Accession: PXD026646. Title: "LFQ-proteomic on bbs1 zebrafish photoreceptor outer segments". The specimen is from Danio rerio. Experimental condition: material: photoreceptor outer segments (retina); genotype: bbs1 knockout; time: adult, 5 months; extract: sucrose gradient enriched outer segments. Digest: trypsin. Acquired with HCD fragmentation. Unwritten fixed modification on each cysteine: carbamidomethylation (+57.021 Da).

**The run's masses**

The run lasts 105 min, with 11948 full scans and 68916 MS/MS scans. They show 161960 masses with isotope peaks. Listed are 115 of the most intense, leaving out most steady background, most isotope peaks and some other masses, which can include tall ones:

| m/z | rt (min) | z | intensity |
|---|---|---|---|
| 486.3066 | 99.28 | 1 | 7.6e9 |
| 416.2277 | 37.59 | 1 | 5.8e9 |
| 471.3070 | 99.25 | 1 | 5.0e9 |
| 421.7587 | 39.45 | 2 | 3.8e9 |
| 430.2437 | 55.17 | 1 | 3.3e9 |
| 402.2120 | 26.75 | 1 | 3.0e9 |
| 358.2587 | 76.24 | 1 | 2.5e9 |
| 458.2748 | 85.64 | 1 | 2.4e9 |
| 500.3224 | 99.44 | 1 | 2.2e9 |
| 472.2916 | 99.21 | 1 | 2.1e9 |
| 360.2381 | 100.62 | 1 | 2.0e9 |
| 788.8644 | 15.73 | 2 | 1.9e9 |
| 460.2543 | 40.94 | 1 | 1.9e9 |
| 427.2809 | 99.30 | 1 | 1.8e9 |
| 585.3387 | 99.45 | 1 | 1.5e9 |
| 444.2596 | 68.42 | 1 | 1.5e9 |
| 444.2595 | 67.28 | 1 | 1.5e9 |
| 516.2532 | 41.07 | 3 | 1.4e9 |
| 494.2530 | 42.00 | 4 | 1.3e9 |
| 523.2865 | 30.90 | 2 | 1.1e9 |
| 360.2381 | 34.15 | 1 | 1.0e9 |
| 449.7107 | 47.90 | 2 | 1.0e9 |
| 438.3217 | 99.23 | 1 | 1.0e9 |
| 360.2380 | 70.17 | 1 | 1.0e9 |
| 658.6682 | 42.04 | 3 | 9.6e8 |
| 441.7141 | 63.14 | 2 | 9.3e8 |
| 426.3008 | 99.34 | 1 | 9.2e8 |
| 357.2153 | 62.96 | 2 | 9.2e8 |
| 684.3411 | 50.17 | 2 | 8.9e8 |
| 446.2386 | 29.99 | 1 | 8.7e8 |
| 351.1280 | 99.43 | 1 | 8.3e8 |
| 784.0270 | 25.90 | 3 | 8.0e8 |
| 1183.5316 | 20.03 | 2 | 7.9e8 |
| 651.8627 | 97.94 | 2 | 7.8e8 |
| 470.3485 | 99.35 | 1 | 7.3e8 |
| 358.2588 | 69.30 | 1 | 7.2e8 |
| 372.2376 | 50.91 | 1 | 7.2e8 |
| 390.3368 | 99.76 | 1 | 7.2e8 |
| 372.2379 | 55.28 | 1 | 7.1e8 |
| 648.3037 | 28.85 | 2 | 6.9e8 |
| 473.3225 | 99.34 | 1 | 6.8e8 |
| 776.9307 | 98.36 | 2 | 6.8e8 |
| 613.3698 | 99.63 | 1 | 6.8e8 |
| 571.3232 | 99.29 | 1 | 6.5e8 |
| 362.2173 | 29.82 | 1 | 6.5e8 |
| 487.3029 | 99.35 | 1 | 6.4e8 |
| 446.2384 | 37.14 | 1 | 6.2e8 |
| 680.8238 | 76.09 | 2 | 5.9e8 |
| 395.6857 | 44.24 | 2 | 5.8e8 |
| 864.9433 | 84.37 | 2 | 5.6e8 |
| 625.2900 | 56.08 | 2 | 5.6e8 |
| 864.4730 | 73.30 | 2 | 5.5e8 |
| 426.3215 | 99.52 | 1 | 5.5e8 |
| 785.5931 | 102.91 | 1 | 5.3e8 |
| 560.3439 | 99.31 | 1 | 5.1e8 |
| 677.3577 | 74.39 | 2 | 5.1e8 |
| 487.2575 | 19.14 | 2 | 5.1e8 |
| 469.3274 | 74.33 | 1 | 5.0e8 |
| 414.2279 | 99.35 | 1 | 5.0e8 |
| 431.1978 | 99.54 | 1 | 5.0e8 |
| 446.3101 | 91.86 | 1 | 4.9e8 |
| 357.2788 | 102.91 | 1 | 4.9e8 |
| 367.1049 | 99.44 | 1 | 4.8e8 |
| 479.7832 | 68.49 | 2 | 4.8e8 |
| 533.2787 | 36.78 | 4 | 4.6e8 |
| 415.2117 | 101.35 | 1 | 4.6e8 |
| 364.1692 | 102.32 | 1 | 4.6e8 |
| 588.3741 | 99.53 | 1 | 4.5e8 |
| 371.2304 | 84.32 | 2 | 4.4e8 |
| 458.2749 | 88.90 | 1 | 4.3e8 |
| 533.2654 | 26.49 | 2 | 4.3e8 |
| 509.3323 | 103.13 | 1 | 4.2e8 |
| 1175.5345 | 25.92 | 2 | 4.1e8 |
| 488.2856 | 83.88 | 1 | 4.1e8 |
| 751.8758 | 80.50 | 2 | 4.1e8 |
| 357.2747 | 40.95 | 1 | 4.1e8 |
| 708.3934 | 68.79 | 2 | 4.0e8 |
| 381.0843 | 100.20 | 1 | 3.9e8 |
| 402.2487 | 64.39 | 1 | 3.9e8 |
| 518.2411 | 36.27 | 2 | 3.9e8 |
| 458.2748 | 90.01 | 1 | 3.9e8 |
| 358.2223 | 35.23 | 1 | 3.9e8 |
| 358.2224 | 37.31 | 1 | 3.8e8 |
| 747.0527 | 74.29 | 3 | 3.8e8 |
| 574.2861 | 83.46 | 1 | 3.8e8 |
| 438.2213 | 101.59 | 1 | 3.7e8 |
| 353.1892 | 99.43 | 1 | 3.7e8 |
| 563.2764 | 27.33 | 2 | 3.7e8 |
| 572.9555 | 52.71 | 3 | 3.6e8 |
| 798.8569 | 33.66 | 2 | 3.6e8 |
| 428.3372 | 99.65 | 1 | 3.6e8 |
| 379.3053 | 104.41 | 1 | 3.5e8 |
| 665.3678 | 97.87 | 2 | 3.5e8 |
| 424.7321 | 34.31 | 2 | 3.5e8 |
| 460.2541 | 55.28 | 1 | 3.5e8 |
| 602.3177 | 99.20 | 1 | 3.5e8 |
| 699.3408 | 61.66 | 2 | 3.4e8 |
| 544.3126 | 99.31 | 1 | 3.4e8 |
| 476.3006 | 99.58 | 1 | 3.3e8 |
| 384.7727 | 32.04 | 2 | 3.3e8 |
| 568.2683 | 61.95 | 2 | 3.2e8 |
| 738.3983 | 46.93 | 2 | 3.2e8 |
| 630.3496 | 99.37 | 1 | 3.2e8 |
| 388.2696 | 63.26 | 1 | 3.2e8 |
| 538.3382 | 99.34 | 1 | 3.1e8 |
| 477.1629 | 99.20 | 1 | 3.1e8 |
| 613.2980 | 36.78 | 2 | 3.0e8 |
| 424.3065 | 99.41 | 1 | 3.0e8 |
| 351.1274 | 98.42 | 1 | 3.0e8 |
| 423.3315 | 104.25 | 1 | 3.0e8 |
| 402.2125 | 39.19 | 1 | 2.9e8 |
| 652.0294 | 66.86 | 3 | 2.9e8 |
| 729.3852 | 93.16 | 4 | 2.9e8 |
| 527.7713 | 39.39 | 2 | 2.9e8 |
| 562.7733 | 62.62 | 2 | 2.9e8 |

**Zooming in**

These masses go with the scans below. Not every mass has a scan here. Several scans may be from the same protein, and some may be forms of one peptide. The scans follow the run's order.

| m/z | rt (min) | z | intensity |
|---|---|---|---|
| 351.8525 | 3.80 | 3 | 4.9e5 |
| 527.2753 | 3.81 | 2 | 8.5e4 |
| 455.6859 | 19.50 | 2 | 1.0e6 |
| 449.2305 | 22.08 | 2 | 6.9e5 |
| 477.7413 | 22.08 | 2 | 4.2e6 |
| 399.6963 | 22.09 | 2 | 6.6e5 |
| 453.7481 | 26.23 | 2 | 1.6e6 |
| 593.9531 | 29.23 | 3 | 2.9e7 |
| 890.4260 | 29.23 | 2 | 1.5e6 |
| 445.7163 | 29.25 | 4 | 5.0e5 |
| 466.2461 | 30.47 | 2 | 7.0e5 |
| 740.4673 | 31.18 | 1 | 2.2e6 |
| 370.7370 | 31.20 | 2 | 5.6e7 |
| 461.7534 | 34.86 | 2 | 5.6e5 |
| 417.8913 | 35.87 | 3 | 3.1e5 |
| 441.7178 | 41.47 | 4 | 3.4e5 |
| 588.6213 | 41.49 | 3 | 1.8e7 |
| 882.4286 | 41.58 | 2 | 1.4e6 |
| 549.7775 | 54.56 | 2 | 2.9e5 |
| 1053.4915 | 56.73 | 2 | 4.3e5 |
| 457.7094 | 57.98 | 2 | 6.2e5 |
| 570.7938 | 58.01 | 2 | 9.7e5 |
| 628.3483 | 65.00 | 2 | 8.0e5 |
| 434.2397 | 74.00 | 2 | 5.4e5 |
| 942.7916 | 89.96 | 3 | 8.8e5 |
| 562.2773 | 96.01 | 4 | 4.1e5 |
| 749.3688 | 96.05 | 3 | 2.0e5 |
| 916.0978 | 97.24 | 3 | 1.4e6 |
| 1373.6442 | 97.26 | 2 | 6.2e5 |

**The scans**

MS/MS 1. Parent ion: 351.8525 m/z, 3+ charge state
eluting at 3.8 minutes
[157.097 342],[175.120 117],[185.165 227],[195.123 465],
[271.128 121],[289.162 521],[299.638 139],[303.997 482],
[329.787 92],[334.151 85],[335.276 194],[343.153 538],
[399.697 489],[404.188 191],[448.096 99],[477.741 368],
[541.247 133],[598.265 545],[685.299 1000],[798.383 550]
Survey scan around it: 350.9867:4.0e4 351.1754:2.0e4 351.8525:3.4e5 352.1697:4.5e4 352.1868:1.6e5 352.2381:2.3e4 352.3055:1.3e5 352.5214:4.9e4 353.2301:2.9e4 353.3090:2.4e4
What each peak is:
* 175.120 = y1+
* 289.162 = y2+
* 404.188 = y3+
* 541.247 = y4+
* 271.128 = y4++
* 598.265 = y5+
* 299.638 = y5++
* 685.299 = y6+
* 343.153 = y6++
* 798.383 = y7+
* 399.697 = y7++
* 477.741 = y9++
* 157.097 = b2+
* 334.151 = y6-H2O++
Peptide call: VGVLSGHDNR
Est. probability: 99%
Other contenders: none close
Protein: Guanine nucleotide-binding protein G(I)/G(S)/G(T) subunit beta-3b isoform X1 (gnb3b, A0AC58HXX6)

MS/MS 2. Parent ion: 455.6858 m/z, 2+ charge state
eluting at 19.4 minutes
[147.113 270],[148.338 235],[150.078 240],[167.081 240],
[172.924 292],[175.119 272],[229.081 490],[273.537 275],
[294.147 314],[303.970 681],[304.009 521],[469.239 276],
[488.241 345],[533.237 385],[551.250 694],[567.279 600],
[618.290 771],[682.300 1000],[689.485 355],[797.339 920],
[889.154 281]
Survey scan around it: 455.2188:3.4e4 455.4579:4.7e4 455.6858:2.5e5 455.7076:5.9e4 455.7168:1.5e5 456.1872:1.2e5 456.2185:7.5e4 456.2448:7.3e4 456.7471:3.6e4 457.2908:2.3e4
What each peak is:
* 147.113 = y1+
* 294.147 = y2+
* 551.250 = y4+
* 682.300 = y5+
* 229.081 = b2+
* 533.237 = y4-H2O+
* 618.290 = y5-CH4SO+
Peptide call: [+42.0106]-GEMEQM[+15.9949]K
Est. probability: 99%
Other contenders: none close
Protein: Guanine nucleotide-binding protein G(I)/G(S)/G(T) subunit beta-3b isoform X1 (gnb3b, A0AC58HXX6)

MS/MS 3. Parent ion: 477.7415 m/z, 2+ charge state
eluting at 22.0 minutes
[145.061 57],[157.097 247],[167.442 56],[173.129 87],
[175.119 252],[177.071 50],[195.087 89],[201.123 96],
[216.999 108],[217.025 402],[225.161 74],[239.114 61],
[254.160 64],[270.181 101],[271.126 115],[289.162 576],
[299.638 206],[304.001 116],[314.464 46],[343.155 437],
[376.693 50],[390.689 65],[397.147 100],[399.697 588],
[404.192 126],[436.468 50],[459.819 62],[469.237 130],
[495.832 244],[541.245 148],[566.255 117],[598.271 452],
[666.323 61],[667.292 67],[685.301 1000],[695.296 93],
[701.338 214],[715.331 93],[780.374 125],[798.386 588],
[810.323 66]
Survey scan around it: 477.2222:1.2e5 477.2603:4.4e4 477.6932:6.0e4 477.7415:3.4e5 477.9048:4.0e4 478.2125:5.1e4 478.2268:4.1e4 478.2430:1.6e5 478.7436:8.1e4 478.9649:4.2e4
Against scan 1, this peptide measures about 99.07 Da lighter. The peaks in common include scan 1's y4+, y4++, y5+, y5++, y6+, y6++, y7+ and y7++.
What each peak is:
* 175.119 = y1+
* 289.162 = y2+
* 404.192 = y3+
* 541.245 = y4+
* 271.126 = y4++
* 598.271 = y5+
* 299.638 = y5++
* 685.301 = y6+
* 343.155 = y6++
* 798.386 = y7+
* 399.697 = y7++
* 157.097 = b2+
* 270.181 = b3+
* 666.323 = b7+
* 780.374 = b8+
* 390.689 = b8++
* 667.292 = y6-H2O+
* 145.061 = int. SG
* 173.129 = int. LS-CO
* 195.087 = int. GH
* 201.123 = int. LS
* 397.147 = int. SGHD
Peptide call: GVLSGHDNR
Est. probability: 99%
Other contenders: none close
Protein: Guanine nucleotide-binding protein G(I)/G(S)/G(T) subunit beta-3b isoform X1 (gnb3b, A0AC58HXX6)

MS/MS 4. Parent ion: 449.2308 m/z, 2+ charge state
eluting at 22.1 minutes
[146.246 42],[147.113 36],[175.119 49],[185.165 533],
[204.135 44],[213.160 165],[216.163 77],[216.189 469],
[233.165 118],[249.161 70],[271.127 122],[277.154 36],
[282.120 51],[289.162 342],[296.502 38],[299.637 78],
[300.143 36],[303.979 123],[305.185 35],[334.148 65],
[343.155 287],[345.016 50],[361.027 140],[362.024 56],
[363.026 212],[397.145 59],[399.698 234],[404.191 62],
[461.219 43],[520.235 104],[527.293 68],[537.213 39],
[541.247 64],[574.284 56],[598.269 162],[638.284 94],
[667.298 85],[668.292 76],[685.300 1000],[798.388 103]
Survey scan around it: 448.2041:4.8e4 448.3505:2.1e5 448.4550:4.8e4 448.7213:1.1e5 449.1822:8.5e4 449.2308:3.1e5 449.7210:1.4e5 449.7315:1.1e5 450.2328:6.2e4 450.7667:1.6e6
Compared with scan 3, this peptide measures about 57.02 Da lighter. The two peak together, so the shorter may have broken off the longer in the ion source. The peaks in common include scan 3's y4+, y4++, y5+, y5++, y6+, y6++, y7+ and y7++. Shifted by that mass: scan 3's b3+ to 213.160 (b2+ here).
What each peak is:
* 175.119 = y1+
* 289.162 = y2+
* 404.191 = y3+
* 541.247 = y4+
* 271.127 = y4++
* 598.269 = y5+
* 299.637 = y5++
* 685.300 = y6+
* 343.155 = y6++
* 798.388 = y7+
* 399.698 = y7++
* 213.160 = b2+
* 334.148 = y6-H2O++
* 185.165 = a2+
* 282.120 = int. SGH
* 397.145 = int. SGHD
Peptide call: VLSGHDNR
Est. probability: 99%
Other contenders: none close
Protein: Guanine nucleotide-binding protein G(I)/G(S)/G(T) subunit beta-3b isoform X1 (gnb3b, A0AC58HXX6)

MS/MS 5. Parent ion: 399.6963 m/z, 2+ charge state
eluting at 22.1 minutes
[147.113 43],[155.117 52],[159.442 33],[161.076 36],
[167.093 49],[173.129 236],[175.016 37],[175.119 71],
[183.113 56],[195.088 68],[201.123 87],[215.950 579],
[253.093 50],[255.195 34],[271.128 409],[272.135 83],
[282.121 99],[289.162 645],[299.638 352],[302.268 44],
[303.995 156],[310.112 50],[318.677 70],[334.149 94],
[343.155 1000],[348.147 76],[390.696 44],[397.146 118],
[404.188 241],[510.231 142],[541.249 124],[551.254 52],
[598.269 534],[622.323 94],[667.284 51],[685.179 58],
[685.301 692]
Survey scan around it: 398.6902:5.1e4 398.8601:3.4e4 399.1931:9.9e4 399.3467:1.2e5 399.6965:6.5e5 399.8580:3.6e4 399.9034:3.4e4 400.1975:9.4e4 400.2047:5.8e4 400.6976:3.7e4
Compared with scan 4, this peptide measures about 99.07 Da lighter. The two peak together, so the shorter may have broken off the longer in the ion source. The peaks in common include scan 4's y2+, y3+, y4+, y4++, y5+, y5++, y6+ and y6++.
What each peak is:
* 175.119 = y1+
* 289.162 = y2+
* 404.188 = y3+
* 541.249 = y4+
* 271.128 = y4++
* 598.269 = y5+
* 299.638 = y5++
* 685.301 = y6+
* 343.155 = y6++
* 201.123 = b2+
* 510.231 = b5+
* 272.135 = y2-NH3+
* 334.149 = y6-H2O++
* 183.113 = b2-H2O+
* 173.129 = a2+
* 167.093 = int. GH-CO
* 195.088 = int. GH
* 253.093 = int. HD
* 282.121 = int. SGH
* 310.112 = int. GHD
* 397.146 = int. SGHD
Peptide call: LSGHDNR
Est. probability: 99%
Other contenders: none close
Protein: Guanine nucleotide-binding protein G(I)/G(S)/G(T) subunit beta-3b isoform X1 (gnb3b, A0AC58HXX6)

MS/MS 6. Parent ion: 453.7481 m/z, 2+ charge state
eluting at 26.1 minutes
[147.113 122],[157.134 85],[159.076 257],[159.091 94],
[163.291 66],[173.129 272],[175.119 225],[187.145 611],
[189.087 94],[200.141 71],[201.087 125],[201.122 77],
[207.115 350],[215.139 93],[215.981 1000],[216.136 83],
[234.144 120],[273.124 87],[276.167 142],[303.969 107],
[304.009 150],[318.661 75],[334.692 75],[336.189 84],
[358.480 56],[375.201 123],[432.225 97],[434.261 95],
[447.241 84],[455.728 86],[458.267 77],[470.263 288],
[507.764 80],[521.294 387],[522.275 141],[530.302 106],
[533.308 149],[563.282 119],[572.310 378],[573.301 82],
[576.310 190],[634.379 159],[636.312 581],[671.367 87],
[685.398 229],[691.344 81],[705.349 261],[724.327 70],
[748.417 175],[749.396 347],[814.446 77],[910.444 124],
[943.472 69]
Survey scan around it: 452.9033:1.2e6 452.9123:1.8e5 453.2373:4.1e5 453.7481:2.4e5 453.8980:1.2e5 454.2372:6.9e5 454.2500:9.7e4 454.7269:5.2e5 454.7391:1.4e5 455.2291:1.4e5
What each peak is:
* 147.113 = y1+
* 234.144 = y2+
* 434.261 = y4+
* 521.294 = y5+
* 634.379 = y6+
* 748.417 = y7+
* 159.076 = b2+
* 216.136 = y2-H2O+
Peptide call: ASNLSSLSK
Est. probability: 99%
Other contenders: none close
Protein: Vesicle-trafficking protein SEC22b-B (sec22bb, Q7SXP0) (or a close relative)

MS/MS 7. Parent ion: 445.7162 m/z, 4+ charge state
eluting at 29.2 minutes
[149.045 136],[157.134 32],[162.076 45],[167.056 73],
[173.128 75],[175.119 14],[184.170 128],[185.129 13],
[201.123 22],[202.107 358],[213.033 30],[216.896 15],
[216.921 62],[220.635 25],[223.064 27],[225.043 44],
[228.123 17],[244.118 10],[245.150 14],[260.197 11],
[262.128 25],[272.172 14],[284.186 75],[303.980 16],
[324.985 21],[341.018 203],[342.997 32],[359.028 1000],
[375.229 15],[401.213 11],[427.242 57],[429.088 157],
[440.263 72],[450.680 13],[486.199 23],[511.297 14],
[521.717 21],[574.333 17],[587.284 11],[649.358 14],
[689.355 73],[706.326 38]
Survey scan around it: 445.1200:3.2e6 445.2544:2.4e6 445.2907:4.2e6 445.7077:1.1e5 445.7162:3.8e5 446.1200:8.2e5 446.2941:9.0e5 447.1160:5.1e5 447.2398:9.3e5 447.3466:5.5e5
What each peak is:
* 175.119 = y1+
* 272.172 = y2+
* 440.263 = y4+
* 220.635 = y4++
* 511.297 = y5+
* 450.680 = b9++
* 486.199 = b10++
* 521.717 = b11++
* 262.128 = b3-H2O+
Peptide call: AAHDTDM[+15.9949]AAAAAGVAPAPR
Est. probability: 90%
Other contenders: none close
Protein: Guanine nucleotide-binding protein G(I)/G(S)/G(T) subunit beta-3b isoform X1 (gnb3b, A0AC58HXX6)

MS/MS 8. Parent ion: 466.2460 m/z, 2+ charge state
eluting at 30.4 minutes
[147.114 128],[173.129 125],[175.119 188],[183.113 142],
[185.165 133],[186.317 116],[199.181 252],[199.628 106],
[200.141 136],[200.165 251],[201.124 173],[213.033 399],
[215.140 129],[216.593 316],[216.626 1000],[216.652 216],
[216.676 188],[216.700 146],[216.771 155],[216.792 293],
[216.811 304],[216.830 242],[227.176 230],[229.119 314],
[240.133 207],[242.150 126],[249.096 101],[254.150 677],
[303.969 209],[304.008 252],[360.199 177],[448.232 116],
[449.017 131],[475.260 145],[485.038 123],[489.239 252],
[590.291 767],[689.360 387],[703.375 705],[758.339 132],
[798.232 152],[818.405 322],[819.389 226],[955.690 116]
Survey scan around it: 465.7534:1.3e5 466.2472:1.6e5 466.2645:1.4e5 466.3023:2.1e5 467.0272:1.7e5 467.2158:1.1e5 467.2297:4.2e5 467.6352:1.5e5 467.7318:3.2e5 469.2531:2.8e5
What each peak is:
* 175.119 = y1+
* 360.199 = y3+
* 489.239 = y4+
* 590.291 = y5+
* 703.375 = y6+
* 818.405 = y7+
* 229.119 = b2+
* 201.124 = a2+
Peptide call: IDITEANR
Est. probability: 99%
Other contenders: none close
Protein: a variant or close relative of Cadherin-related family member 1a (cdhr1a, Q6B3P0)

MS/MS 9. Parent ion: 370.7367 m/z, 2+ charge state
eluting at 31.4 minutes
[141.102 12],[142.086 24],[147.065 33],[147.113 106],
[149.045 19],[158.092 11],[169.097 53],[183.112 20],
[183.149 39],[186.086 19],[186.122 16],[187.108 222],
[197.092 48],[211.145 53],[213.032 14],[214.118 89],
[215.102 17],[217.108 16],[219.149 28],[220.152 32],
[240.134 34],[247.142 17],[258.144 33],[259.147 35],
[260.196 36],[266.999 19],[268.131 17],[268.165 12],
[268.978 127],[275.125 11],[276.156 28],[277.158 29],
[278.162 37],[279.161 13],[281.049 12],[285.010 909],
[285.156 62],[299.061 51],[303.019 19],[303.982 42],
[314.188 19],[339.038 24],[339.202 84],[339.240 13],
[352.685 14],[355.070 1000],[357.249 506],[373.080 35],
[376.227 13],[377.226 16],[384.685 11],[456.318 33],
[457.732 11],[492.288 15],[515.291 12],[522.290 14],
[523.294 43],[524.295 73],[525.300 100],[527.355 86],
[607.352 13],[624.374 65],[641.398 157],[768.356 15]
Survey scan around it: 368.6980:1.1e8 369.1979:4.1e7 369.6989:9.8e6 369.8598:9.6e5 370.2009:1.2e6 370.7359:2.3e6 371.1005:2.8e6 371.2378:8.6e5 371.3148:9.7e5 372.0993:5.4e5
What each peak is:
* 147.113 = y1+
* 260.196 = y2+
* 357.249 = y3+
* 456.318 = y4+
* 527.355 = y5+
* 641.398 = y6+
* 214.118 = b2+
* 285.156 = b3+
* 339.240 = y3-H2O+
* 220.152 = y4-NH3++
* 624.374 = y6-NH3+
* 197.092 = b2-NH3+
* 268.131 = b3-NH3+
* 186.122 = a2+
* 268.165 = int. AVP
Peptide call: VNAVPLK
Est. probability: 99%
Other contenders: none close
Protein: Guanine nucleotide-binding protein G(I)/G(S)/G(T) subunit beta-3b isoform X1 (gnb3b, A0AC58HXX6)

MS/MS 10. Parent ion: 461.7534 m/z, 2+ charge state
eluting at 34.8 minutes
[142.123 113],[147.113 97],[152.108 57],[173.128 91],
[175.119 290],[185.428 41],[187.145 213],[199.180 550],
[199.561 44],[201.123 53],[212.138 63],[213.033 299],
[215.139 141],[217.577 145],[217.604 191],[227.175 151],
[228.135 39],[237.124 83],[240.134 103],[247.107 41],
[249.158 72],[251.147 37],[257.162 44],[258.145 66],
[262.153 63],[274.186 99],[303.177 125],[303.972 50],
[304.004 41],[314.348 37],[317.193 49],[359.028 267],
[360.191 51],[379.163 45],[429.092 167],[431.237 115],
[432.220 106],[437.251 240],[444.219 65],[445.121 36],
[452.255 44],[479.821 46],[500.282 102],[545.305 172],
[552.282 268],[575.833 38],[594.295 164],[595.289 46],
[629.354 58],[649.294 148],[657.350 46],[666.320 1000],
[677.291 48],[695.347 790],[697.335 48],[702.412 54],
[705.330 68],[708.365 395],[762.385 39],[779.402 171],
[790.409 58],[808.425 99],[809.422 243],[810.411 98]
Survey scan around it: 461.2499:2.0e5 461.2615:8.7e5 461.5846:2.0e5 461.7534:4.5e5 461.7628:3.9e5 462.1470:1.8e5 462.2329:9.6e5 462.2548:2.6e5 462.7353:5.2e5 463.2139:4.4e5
What each peak is:
* 175.119 = y1+
* 303.177 = y2+
* 432.220 = y3+
* 545.305 = y4+
* 708.365 = y5+
* 809.422 = y6+
* 215.139 = b2+
* 360.191 = b3-H2O+
* 187.145 = a2+
Peptide call: LTYLEQR
Est. probability: 99%
Other contenders: none close
Protein: Uncharacterized protein isoform X1 (LOC103909376, A0AC58I6Y9)

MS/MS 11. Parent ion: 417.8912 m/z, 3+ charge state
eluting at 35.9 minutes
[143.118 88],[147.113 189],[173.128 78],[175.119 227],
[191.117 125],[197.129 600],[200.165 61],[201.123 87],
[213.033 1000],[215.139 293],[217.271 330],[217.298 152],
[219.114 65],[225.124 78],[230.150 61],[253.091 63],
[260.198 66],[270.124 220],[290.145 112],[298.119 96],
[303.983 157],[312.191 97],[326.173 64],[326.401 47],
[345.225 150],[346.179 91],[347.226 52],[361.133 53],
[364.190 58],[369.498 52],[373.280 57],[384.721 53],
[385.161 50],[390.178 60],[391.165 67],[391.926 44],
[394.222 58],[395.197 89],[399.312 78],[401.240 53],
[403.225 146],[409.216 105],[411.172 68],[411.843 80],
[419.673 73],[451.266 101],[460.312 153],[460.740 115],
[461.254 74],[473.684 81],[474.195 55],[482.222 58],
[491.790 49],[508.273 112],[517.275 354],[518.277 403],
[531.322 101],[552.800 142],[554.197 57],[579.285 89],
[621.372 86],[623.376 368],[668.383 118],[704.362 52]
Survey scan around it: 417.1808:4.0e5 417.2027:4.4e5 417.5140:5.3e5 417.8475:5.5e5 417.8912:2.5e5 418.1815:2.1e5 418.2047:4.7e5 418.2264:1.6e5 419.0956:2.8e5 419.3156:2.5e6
What each peak is:
* 175.119 = y1+
* 531.322 = y5+
* 668.383 = y6+
* 403.225 = y7++
* 460.740 = y8++
* 517.275 = y9++
* 552.800 = y10++
* 219.114 = b2+
* 394.222 = y7-H2O++
* 508.273 = y9-H2O++
* 191.117 = a2+
Peptide call: FAIDHHSGVLR
Est. probability: 98%
Other contenders: none close
Protein: Cadherin-related family member 1a (cdhr1a, Q6B3P0)

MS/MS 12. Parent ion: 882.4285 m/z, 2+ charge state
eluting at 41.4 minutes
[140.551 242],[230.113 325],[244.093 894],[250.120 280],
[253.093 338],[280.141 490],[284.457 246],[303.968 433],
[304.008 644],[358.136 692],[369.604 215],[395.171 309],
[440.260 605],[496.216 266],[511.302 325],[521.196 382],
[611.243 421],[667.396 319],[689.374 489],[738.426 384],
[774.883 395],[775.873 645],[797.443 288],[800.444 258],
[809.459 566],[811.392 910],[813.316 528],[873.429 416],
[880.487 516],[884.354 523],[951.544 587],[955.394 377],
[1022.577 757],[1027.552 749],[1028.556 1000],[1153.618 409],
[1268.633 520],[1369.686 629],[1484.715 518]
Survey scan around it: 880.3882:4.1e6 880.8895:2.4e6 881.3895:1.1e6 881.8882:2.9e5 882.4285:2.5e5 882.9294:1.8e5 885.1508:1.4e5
What each peak is:
* 440.260 = y4+
* 511.302 = y5+
* 667.396 = y7+
* 738.426 = y8+
* 809.459 = y9+
* 880.487 = y10+
* 951.544 = y11+
* 1022.577 = y12+
* 1153.618 = y13+
* 1268.633 = y14+
* 1369.686 = y15+
* 1484.715 = y16+
* 811.392 = y17++
* 280.141 = b3+
* 395.171 = b4+
* 496.216 = b5+
* 611.243 = b6+
* 813.316 = b8+
* 884.354 = b9+
* 955.394 = b10+
* 873.429 = precursor-H2O++
* 253.093 = int. HD
Peptide call: AAHDTDMAAAAAGVAPAPR
Est. probability: 99%
Other contenders: none close
Protein: Guanine nucleotide-binding protein G(I)/G(S)/G(T) subunit beta-3b isoform X1 (gnb3b, A0AC58HXX6)

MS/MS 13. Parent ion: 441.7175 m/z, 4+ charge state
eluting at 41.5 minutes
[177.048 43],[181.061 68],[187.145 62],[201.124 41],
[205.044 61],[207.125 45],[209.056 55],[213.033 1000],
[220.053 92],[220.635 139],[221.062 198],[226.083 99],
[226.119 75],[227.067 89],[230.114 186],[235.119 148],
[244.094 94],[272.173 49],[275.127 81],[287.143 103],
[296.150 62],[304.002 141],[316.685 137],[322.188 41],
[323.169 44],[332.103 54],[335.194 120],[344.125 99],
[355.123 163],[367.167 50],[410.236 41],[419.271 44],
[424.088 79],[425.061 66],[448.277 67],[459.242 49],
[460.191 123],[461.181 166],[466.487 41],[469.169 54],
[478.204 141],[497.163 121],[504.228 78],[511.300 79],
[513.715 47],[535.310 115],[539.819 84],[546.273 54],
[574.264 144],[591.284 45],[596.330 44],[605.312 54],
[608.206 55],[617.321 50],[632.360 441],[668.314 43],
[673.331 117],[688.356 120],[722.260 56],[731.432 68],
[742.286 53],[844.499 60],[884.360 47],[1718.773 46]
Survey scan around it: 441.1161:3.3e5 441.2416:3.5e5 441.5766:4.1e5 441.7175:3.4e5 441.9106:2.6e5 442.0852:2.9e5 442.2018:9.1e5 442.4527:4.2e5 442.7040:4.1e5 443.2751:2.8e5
Relative to scan 7, this peptide measures about 15.99 Da lighter. Recurring here: that scan's y2+, y4++ and y5+. Moved by the same mass, divided by the ion's charge: scan 7's b10++ to 478.204, b11++ to 513.715.
What each peak is:
* 272.173 = y2+
* 220.635 = y4++
* 511.300 = y5+
* 742.286 = b7+
* 884.360 = b9+
* 478.204 = b10++
* 513.715 = b11++
Peptide call: AAHDTDMAAAAAGVAPAPR
Est. probability: 90%
Other contenders: none close
Protein: Guanine nucleotide-binding protein G(I)/G(S)/G(T) subunit beta-3b isoform X1 (gnb3b, A0AC58HXX6)
Likely also present: QDPHIVPSISTK, 3+, precursor 441.24. Ions: b2+ 244.094, y3+ 335.194, y4+ 448.277, y5+ 535.310, y6+ 632.360, y7+ 731.432

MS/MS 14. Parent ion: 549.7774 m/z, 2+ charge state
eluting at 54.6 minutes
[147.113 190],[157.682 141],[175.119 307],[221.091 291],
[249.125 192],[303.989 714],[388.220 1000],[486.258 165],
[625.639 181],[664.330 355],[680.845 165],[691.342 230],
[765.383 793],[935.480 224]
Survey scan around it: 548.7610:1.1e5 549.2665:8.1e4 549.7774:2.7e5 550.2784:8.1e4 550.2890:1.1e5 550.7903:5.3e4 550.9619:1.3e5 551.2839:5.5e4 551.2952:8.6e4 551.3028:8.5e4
What each peak is:
* 147.113 = y1+
* 388.220 = y4+
* 664.330 = y6+
* 765.383 = y7+
* 935.480 = y9+
* 221.091 = b2+
* 249.125 = int. TF
Peptide call: YGITFEPGSK
Est. probability: 99%
Other contenders: none close
Protein: Cadherin-related family member 1a (cdhr1a, Q6B3P0)

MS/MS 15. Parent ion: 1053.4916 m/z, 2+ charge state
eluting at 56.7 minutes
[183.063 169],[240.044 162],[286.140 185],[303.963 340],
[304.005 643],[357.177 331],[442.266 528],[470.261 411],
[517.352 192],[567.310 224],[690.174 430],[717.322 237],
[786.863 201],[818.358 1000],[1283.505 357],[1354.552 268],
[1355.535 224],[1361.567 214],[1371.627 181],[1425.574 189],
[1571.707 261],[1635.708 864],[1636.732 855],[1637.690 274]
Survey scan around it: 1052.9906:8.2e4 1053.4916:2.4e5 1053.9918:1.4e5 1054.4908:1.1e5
What each peak is:
* 1283.505 = y11+
* 1354.552 = y12+
* 1425.574 = y13+
* 1635.708 = y15+
* 818.358 = y15++
* 357.177 = b4+
* 470.261 = b5+
* 567.310 = b6+
* 1571.707 = y15-CH4SO+
* 442.266 = a5+
* 286.140 = int. DGL
Peptide call: LADGLPLAASM[+15.9949]QEDEQGSEK as its M+1 isotope
Est. probability: 90%
Other contenders: none close
Protein: a variant or close relative of Vesicle-trafficking protein SEC22b-B (sec22bb, Q7SXP0)

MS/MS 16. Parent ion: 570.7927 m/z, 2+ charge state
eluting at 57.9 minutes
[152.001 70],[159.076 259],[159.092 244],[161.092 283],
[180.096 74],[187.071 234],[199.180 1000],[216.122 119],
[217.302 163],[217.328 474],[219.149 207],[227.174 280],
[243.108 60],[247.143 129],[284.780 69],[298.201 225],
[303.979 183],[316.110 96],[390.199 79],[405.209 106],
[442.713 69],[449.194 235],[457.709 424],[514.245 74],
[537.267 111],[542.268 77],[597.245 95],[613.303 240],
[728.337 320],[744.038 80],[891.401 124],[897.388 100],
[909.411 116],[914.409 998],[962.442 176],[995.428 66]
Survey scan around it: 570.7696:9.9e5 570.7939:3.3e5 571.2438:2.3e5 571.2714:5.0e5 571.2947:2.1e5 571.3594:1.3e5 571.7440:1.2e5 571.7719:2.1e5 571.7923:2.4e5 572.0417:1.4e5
What each peak is:
* 405.209 = y4+
* 542.268 = y5+
* 613.303 = y6+
* 728.337 = y7+
* 914.409 = y8+
* 457.709 = y8++
* 514.245 = y9++
* 227.174 = b2+
* 897.388 = y8-NH3+
* 449.194 = y8-NH3++
* 199.180 = a2+
* 159.076 = int. DA-CO
* 187.071 = int. DA
* 159.092 = imm. W
Peptide call: LIWDAHSGNK
Est. probability: 99%
Other contenders: none close
Protein: Guanine nucleotide-binding protein G(I)/G(S)/G(T) subunit beta-3b isoform X1 (gnb3b, A0AC58HXX6)

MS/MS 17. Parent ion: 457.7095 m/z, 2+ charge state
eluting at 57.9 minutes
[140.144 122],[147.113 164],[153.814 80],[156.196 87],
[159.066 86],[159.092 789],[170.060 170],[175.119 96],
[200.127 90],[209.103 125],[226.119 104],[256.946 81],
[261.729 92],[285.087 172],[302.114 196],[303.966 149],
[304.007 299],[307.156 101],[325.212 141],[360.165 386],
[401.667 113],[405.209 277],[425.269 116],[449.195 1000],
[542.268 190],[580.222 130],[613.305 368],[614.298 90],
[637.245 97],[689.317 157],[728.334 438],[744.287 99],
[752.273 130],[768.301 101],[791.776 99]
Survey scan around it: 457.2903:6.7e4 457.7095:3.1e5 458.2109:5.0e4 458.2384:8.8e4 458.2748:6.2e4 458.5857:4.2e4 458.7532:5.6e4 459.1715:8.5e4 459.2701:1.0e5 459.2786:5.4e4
Compared with scan 16, this peptide measures about 226.17 Da lighter. The two peak together, so the shorter may have broken off the longer in the ion source. Recurring here: that scan's y4+, y5+, y6+ and y7+.
What each peak is:
* 147.113 = y1+
* 405.209 = y4+
* 542.268 = y5+
* 613.305 = y6+
* 307.156 = y6++
* 728.334 = y7+
* 302.114 = b2+
* 768.301 = b7+
* 449.195 = precursor-NH3++
* 209.103 = int. AH
* 159.092 = imm. W
Peptide call: WDAHSGNK
Est. probability: 99%
Other contenders: none close
Protein: Guanine nucleotide-binding protein G(I)/G(S)/G(T) subunit beta-3b isoform X1 (gnb3b, A0AC58HXX6)

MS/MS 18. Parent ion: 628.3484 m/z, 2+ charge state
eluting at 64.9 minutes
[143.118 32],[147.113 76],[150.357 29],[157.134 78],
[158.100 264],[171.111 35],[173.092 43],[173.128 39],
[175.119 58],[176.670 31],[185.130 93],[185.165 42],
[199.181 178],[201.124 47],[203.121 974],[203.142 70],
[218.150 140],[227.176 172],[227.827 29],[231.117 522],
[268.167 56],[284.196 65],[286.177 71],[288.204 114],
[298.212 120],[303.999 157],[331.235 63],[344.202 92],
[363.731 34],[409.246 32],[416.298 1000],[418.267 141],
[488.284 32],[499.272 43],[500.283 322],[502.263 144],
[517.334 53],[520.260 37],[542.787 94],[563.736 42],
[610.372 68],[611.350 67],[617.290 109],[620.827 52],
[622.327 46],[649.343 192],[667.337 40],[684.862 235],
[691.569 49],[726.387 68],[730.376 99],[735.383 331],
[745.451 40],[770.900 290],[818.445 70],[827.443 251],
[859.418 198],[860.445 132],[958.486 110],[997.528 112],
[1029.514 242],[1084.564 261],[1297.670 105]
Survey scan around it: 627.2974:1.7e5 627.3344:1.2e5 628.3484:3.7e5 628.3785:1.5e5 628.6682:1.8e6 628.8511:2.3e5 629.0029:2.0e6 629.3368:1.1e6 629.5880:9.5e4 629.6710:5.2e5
What each peak is:
* 175.119 = y1+
* 502.263 = y4+
* 617.290 = y5+
* 730.376 = y6+
* 859.418 = y7+
* 958.486 = y8+
* 1029.514 = y9+
* 227.176 = b2+
* 298.212 = b3+
* 199.181 = a2+
Peptide call: LLAVEIDTPER
Est. probability: 99%
Other contenders: none close
Protein: Cadherin-related family member 1a (cdhr1a, Q6B3P0)

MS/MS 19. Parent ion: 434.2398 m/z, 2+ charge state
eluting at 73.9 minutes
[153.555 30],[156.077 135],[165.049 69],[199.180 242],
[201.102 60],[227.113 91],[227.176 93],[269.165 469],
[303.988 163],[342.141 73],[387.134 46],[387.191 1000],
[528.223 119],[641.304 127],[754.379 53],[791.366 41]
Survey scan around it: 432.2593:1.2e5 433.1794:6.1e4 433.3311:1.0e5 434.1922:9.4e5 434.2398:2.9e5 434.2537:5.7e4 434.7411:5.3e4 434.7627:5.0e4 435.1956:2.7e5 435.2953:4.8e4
What each peak is:
* 156.077 = y1+
* 227.113 = y2+
* 342.141 = y3+
* 528.223 = y4+
* 641.304 = y5+
* 227.176 = b2+
* 199.180 = a2+
Peptide call: LLIWDAH
Est. probability: 99%
Other contenders: none close
Protein: Guanine nucleotide-binding protein G(I)/G(S)/G(T) subunit beta-3b isoform X1 (gnb3b, A0AC58HXX6)

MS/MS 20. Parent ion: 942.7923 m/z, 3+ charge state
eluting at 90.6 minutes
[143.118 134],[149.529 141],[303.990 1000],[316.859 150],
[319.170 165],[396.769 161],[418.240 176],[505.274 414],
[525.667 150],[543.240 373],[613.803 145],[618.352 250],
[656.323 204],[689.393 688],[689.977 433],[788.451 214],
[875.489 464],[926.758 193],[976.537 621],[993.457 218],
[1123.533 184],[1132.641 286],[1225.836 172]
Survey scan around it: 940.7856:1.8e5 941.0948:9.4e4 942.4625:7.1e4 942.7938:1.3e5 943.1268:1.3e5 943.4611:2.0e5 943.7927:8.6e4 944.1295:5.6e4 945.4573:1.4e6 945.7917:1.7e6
What each peak is:
* 319.170 = y3+
* 418.240 = y4+
* 505.274 = y5+
* 618.352 = y6+
* 689.393 = y7+
* 788.451 = y8+
* 875.489 = y9+
* 976.537 = y10+
* 1132.641 = y12+
* 543.240 = b5+
* 656.323 = b6+
Peptide call: ADQEVICYQDSALNSGVTSVALSVSGR
Est. probability: 90%
Other contenders: none close
Protein: Guanine nucleotide-binding protein G(I)/G(S)/G(T) subunit beta-3b isoform X1 (gnb3b, A0AC58HXX6)

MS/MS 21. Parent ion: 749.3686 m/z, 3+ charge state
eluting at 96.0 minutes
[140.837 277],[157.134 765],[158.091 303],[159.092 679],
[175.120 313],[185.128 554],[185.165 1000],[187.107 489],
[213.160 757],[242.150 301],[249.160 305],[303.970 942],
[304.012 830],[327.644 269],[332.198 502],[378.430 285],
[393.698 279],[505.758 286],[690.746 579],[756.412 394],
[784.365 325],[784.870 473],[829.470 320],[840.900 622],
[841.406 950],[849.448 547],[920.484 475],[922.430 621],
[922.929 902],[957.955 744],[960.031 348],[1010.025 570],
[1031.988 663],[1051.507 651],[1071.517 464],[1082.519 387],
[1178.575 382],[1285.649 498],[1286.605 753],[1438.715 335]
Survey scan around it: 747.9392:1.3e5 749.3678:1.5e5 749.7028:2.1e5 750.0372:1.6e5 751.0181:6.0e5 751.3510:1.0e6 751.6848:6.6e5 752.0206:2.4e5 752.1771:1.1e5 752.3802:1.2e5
What each peak is:
* 1082.519 = y9+
* 784.365 = y13++
* 840.900 = y14++
* 922.430 = y15++
* 957.955 = y16++
* 185.128 = b2+
* 332.198 = b3+
* 187.107 = y2-NH3+
* 157.134 = a2+
* 784.870 = y13++ isotope
* 841.406 = y14++ isotope
* 922.929 = y15++ isotope
Peptide call: LAFAYLEDLQAEFHEQHGK
Est. probability: 90%
Other contenders: none close
Protein: Vesicle-trafficking protein SEC22b-B (sec22bb, Q7SXP0)

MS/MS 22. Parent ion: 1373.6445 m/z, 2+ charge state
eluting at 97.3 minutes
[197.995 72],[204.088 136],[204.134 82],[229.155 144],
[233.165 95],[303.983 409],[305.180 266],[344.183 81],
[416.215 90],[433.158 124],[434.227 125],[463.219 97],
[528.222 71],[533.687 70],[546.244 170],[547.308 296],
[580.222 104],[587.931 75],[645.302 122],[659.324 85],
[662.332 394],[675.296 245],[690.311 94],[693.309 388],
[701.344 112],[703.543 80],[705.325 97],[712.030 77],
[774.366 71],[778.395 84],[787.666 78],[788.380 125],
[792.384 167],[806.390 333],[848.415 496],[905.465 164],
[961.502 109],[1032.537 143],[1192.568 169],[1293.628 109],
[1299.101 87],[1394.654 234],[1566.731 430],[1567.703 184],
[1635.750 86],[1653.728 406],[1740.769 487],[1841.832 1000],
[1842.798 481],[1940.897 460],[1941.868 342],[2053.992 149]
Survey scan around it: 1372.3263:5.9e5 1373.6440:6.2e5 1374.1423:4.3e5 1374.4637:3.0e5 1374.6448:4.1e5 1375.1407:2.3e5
What each peak is:
* 204.134 = y2+
* 305.180 = y3+
* 434.227 = y4+
* 547.308 = y5+
* 662.332 = y6+
* 848.415 = y7+
* 961.502 = y8+
* 1032.537 = y9+
* 1192.568 = y10+
* 1293.628 = y11+
* 1394.654 = y12+
* 1566.731 = y14+
* 1653.728 = y15+
* 1740.769 = y16+
* 1841.832 = y17+
* 1940.897 = y18+
* 2053.992 = y19+
* 463.219 = b4+
* 693.309 = b6+
* 806.390 = b7+
* 905.465 = b8+
* 416.215 = y4-H2O+
* 645.302 = y6-NH3+
* 1635.750 = y15-H2O+
* 675.296 = b6-H2O+
* 788.380 = b7-H2O+
* 233.165 = a2+
* 778.395 = a7+
* 344.183 = int. TEI
* 433.158 = int. SDTE
Peptide call: FISDTEIVTSSGDTTCALWDLETGK
Est. probability: 99%
Other contenders: none close
Protein: Guanine nucleotide-binding protein G(I)/G(S)/G(T) subunit beta-3b isoform X1 (gnb3b, A0AC58HXX6)

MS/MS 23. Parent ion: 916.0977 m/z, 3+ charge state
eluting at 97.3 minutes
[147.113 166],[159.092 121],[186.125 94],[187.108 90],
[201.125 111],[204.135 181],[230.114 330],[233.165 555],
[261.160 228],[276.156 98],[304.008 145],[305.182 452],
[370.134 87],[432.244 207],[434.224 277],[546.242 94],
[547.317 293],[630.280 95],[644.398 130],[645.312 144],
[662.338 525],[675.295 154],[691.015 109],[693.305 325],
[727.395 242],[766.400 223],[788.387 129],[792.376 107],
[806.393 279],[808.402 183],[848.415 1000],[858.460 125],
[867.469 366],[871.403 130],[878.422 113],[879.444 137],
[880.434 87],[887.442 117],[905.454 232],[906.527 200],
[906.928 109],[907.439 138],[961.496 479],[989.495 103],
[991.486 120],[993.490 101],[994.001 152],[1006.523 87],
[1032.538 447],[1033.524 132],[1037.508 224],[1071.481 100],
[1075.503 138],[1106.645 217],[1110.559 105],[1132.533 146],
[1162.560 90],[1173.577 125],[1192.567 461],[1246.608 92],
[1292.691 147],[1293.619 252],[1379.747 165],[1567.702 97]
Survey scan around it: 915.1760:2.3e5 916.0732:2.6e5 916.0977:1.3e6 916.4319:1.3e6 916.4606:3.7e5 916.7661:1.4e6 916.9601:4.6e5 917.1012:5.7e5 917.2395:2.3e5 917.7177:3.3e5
Same neutral mass as scan 22, in a different charge state and at about the same time. The peaks in common include scan 22's y3+, y4+, y6+, y7+, y8+, y9+, y10+ and y11+.
What each peak is:
* 147.113 = y1+
* 204.135 = y2+
* 305.182 = y3+
* 434.224 = y4+
* 662.338 = y6+
* 848.415 = y7+
* 961.496 = y8+
* 1032.538 = y9+
* 1192.567 = y10+
* 1293.619 = y11+
* 261.160 = b2+
* 693.305 = b6+
* 806.393 = b7+
* 905.454 = b8+
* 186.125 = y2-H2O+
* 187.108 = y2-NH3+
* 645.312 = y6-NH3+
* 675.295 = b6-H2O+
* 788.387 = b7-H2O+
* 887.442 = b8-H2O+
* 1162.560 = b11-H2O+
* 233.165 = a2+
* 201.125 = int. IS
* 159.092 = imm. W
Peptide call: FISDTEIVTSSGDTTCALWDLETGK
Est. probability: 99%
Other contenders: none close
Protein: Guanine nucleotide-binding protein G(I)/G(S)/G(T) subunit beta-3b isoform X1 (gnb3b, A0AC58HXX6)

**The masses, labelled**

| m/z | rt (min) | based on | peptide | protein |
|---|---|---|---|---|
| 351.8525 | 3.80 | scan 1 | VGVLSGHDNR | gnb3b |
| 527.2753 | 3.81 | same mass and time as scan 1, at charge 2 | VGVLSGHDNR | gnb3b |
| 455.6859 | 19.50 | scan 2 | [+42.0106]-GEMEQM[+15.9949]K | gnb3b |
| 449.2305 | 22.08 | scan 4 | VLSGHDNR | gnb3b |
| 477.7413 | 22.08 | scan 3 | GVLSGHDNR | gnb3b |
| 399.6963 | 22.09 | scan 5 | LSGHDNR | gnb3b |
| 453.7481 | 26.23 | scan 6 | ASNLSSLSK | sec22bb (or a close relative) |
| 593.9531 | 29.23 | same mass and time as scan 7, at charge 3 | AAHDTDM[+15.9949]AAAAAGVAPAPR | gnb3b |
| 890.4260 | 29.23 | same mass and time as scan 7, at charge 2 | AAHDTDM[+15.9949]AAAAAGVAPAPR | gnb3b |
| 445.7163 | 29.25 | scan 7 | AAHDTDM[+15.9949]AAAAAGVAPAPR | gnb3b |
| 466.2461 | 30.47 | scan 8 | IDITEANR | a variant or close relative of cdhr1a |
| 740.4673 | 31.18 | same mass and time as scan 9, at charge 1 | VNAVPLK | gnb3b |
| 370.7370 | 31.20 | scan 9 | VNAVPLK | gnb3b |
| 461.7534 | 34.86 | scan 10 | LTYLEQR | Uncharacterized protein isoform X1 (A0AC58I6Y9) |
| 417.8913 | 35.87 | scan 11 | FAIDHHSGVLR | cdhr1a |
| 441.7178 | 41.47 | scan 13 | AAHDTDMAAAAAGVAPAPR | gnb3b |
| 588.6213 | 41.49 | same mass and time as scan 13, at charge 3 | AAHDTDMAAAAAGVAPAPR | gnb3b |
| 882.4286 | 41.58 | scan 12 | AAHDTDMAAAAAGVAPAPR | gnb3b |
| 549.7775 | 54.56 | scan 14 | YGITFEPGSK | cdhr1a |
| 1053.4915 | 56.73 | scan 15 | LADGLPLAASM[+15.9949]QEDEQGSEK as its M+1 isotope | a variant or close relative of sec22bb |
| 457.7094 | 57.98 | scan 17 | WDAHSGNK | gnb3b |
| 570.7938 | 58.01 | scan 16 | LIWDAHSGNK | gnb3b |
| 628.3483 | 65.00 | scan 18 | LLAVEIDTPER | cdhr1a |
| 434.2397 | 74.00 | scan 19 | LLIWDAH | gnb3b |
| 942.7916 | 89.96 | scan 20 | ADQEVICYQDSALNSGVTSVALSVSGR | gnb3b |
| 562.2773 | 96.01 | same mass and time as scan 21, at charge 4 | LAFAYLEDLQAEFHEQHGK | sec22bb |
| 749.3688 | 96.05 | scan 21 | LAFAYLEDLQAEFHEQHGK | sec22bb |
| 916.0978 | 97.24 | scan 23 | FISDTEIVTSSGDTTCALWDLETGK | gnb3b |
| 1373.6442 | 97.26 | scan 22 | FISDTEIVTSSGDTTCALWDLETGK | gnb3b |

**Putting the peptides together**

- Scans 1, 2, 3, 4, 5, 7, 9, 12, 13, 16, 17, 19, 20, 22 and 23: 12 peptides of Guanine nucleotide-binding protein G(I)/G(S)/G(T) subunit beta-3b isoform X1 (gnb3b, A0AC58HXX6). These scans cover residues 2-8, 24-42, 79-96, 149-173, 255-281 and 303-312 of its 338 residues.
- Scans 6, 15 and 21: 3 peptides of Vesicle-trafficking protein SEC22b-B (sec22bb, Q7SXP0) or of its close relatives.
- Scans 8, 11, 14 and 18: 4 peptides of Cadherin-related family member 1a (cdhr1a, Q6B3P0) or of its close relatives.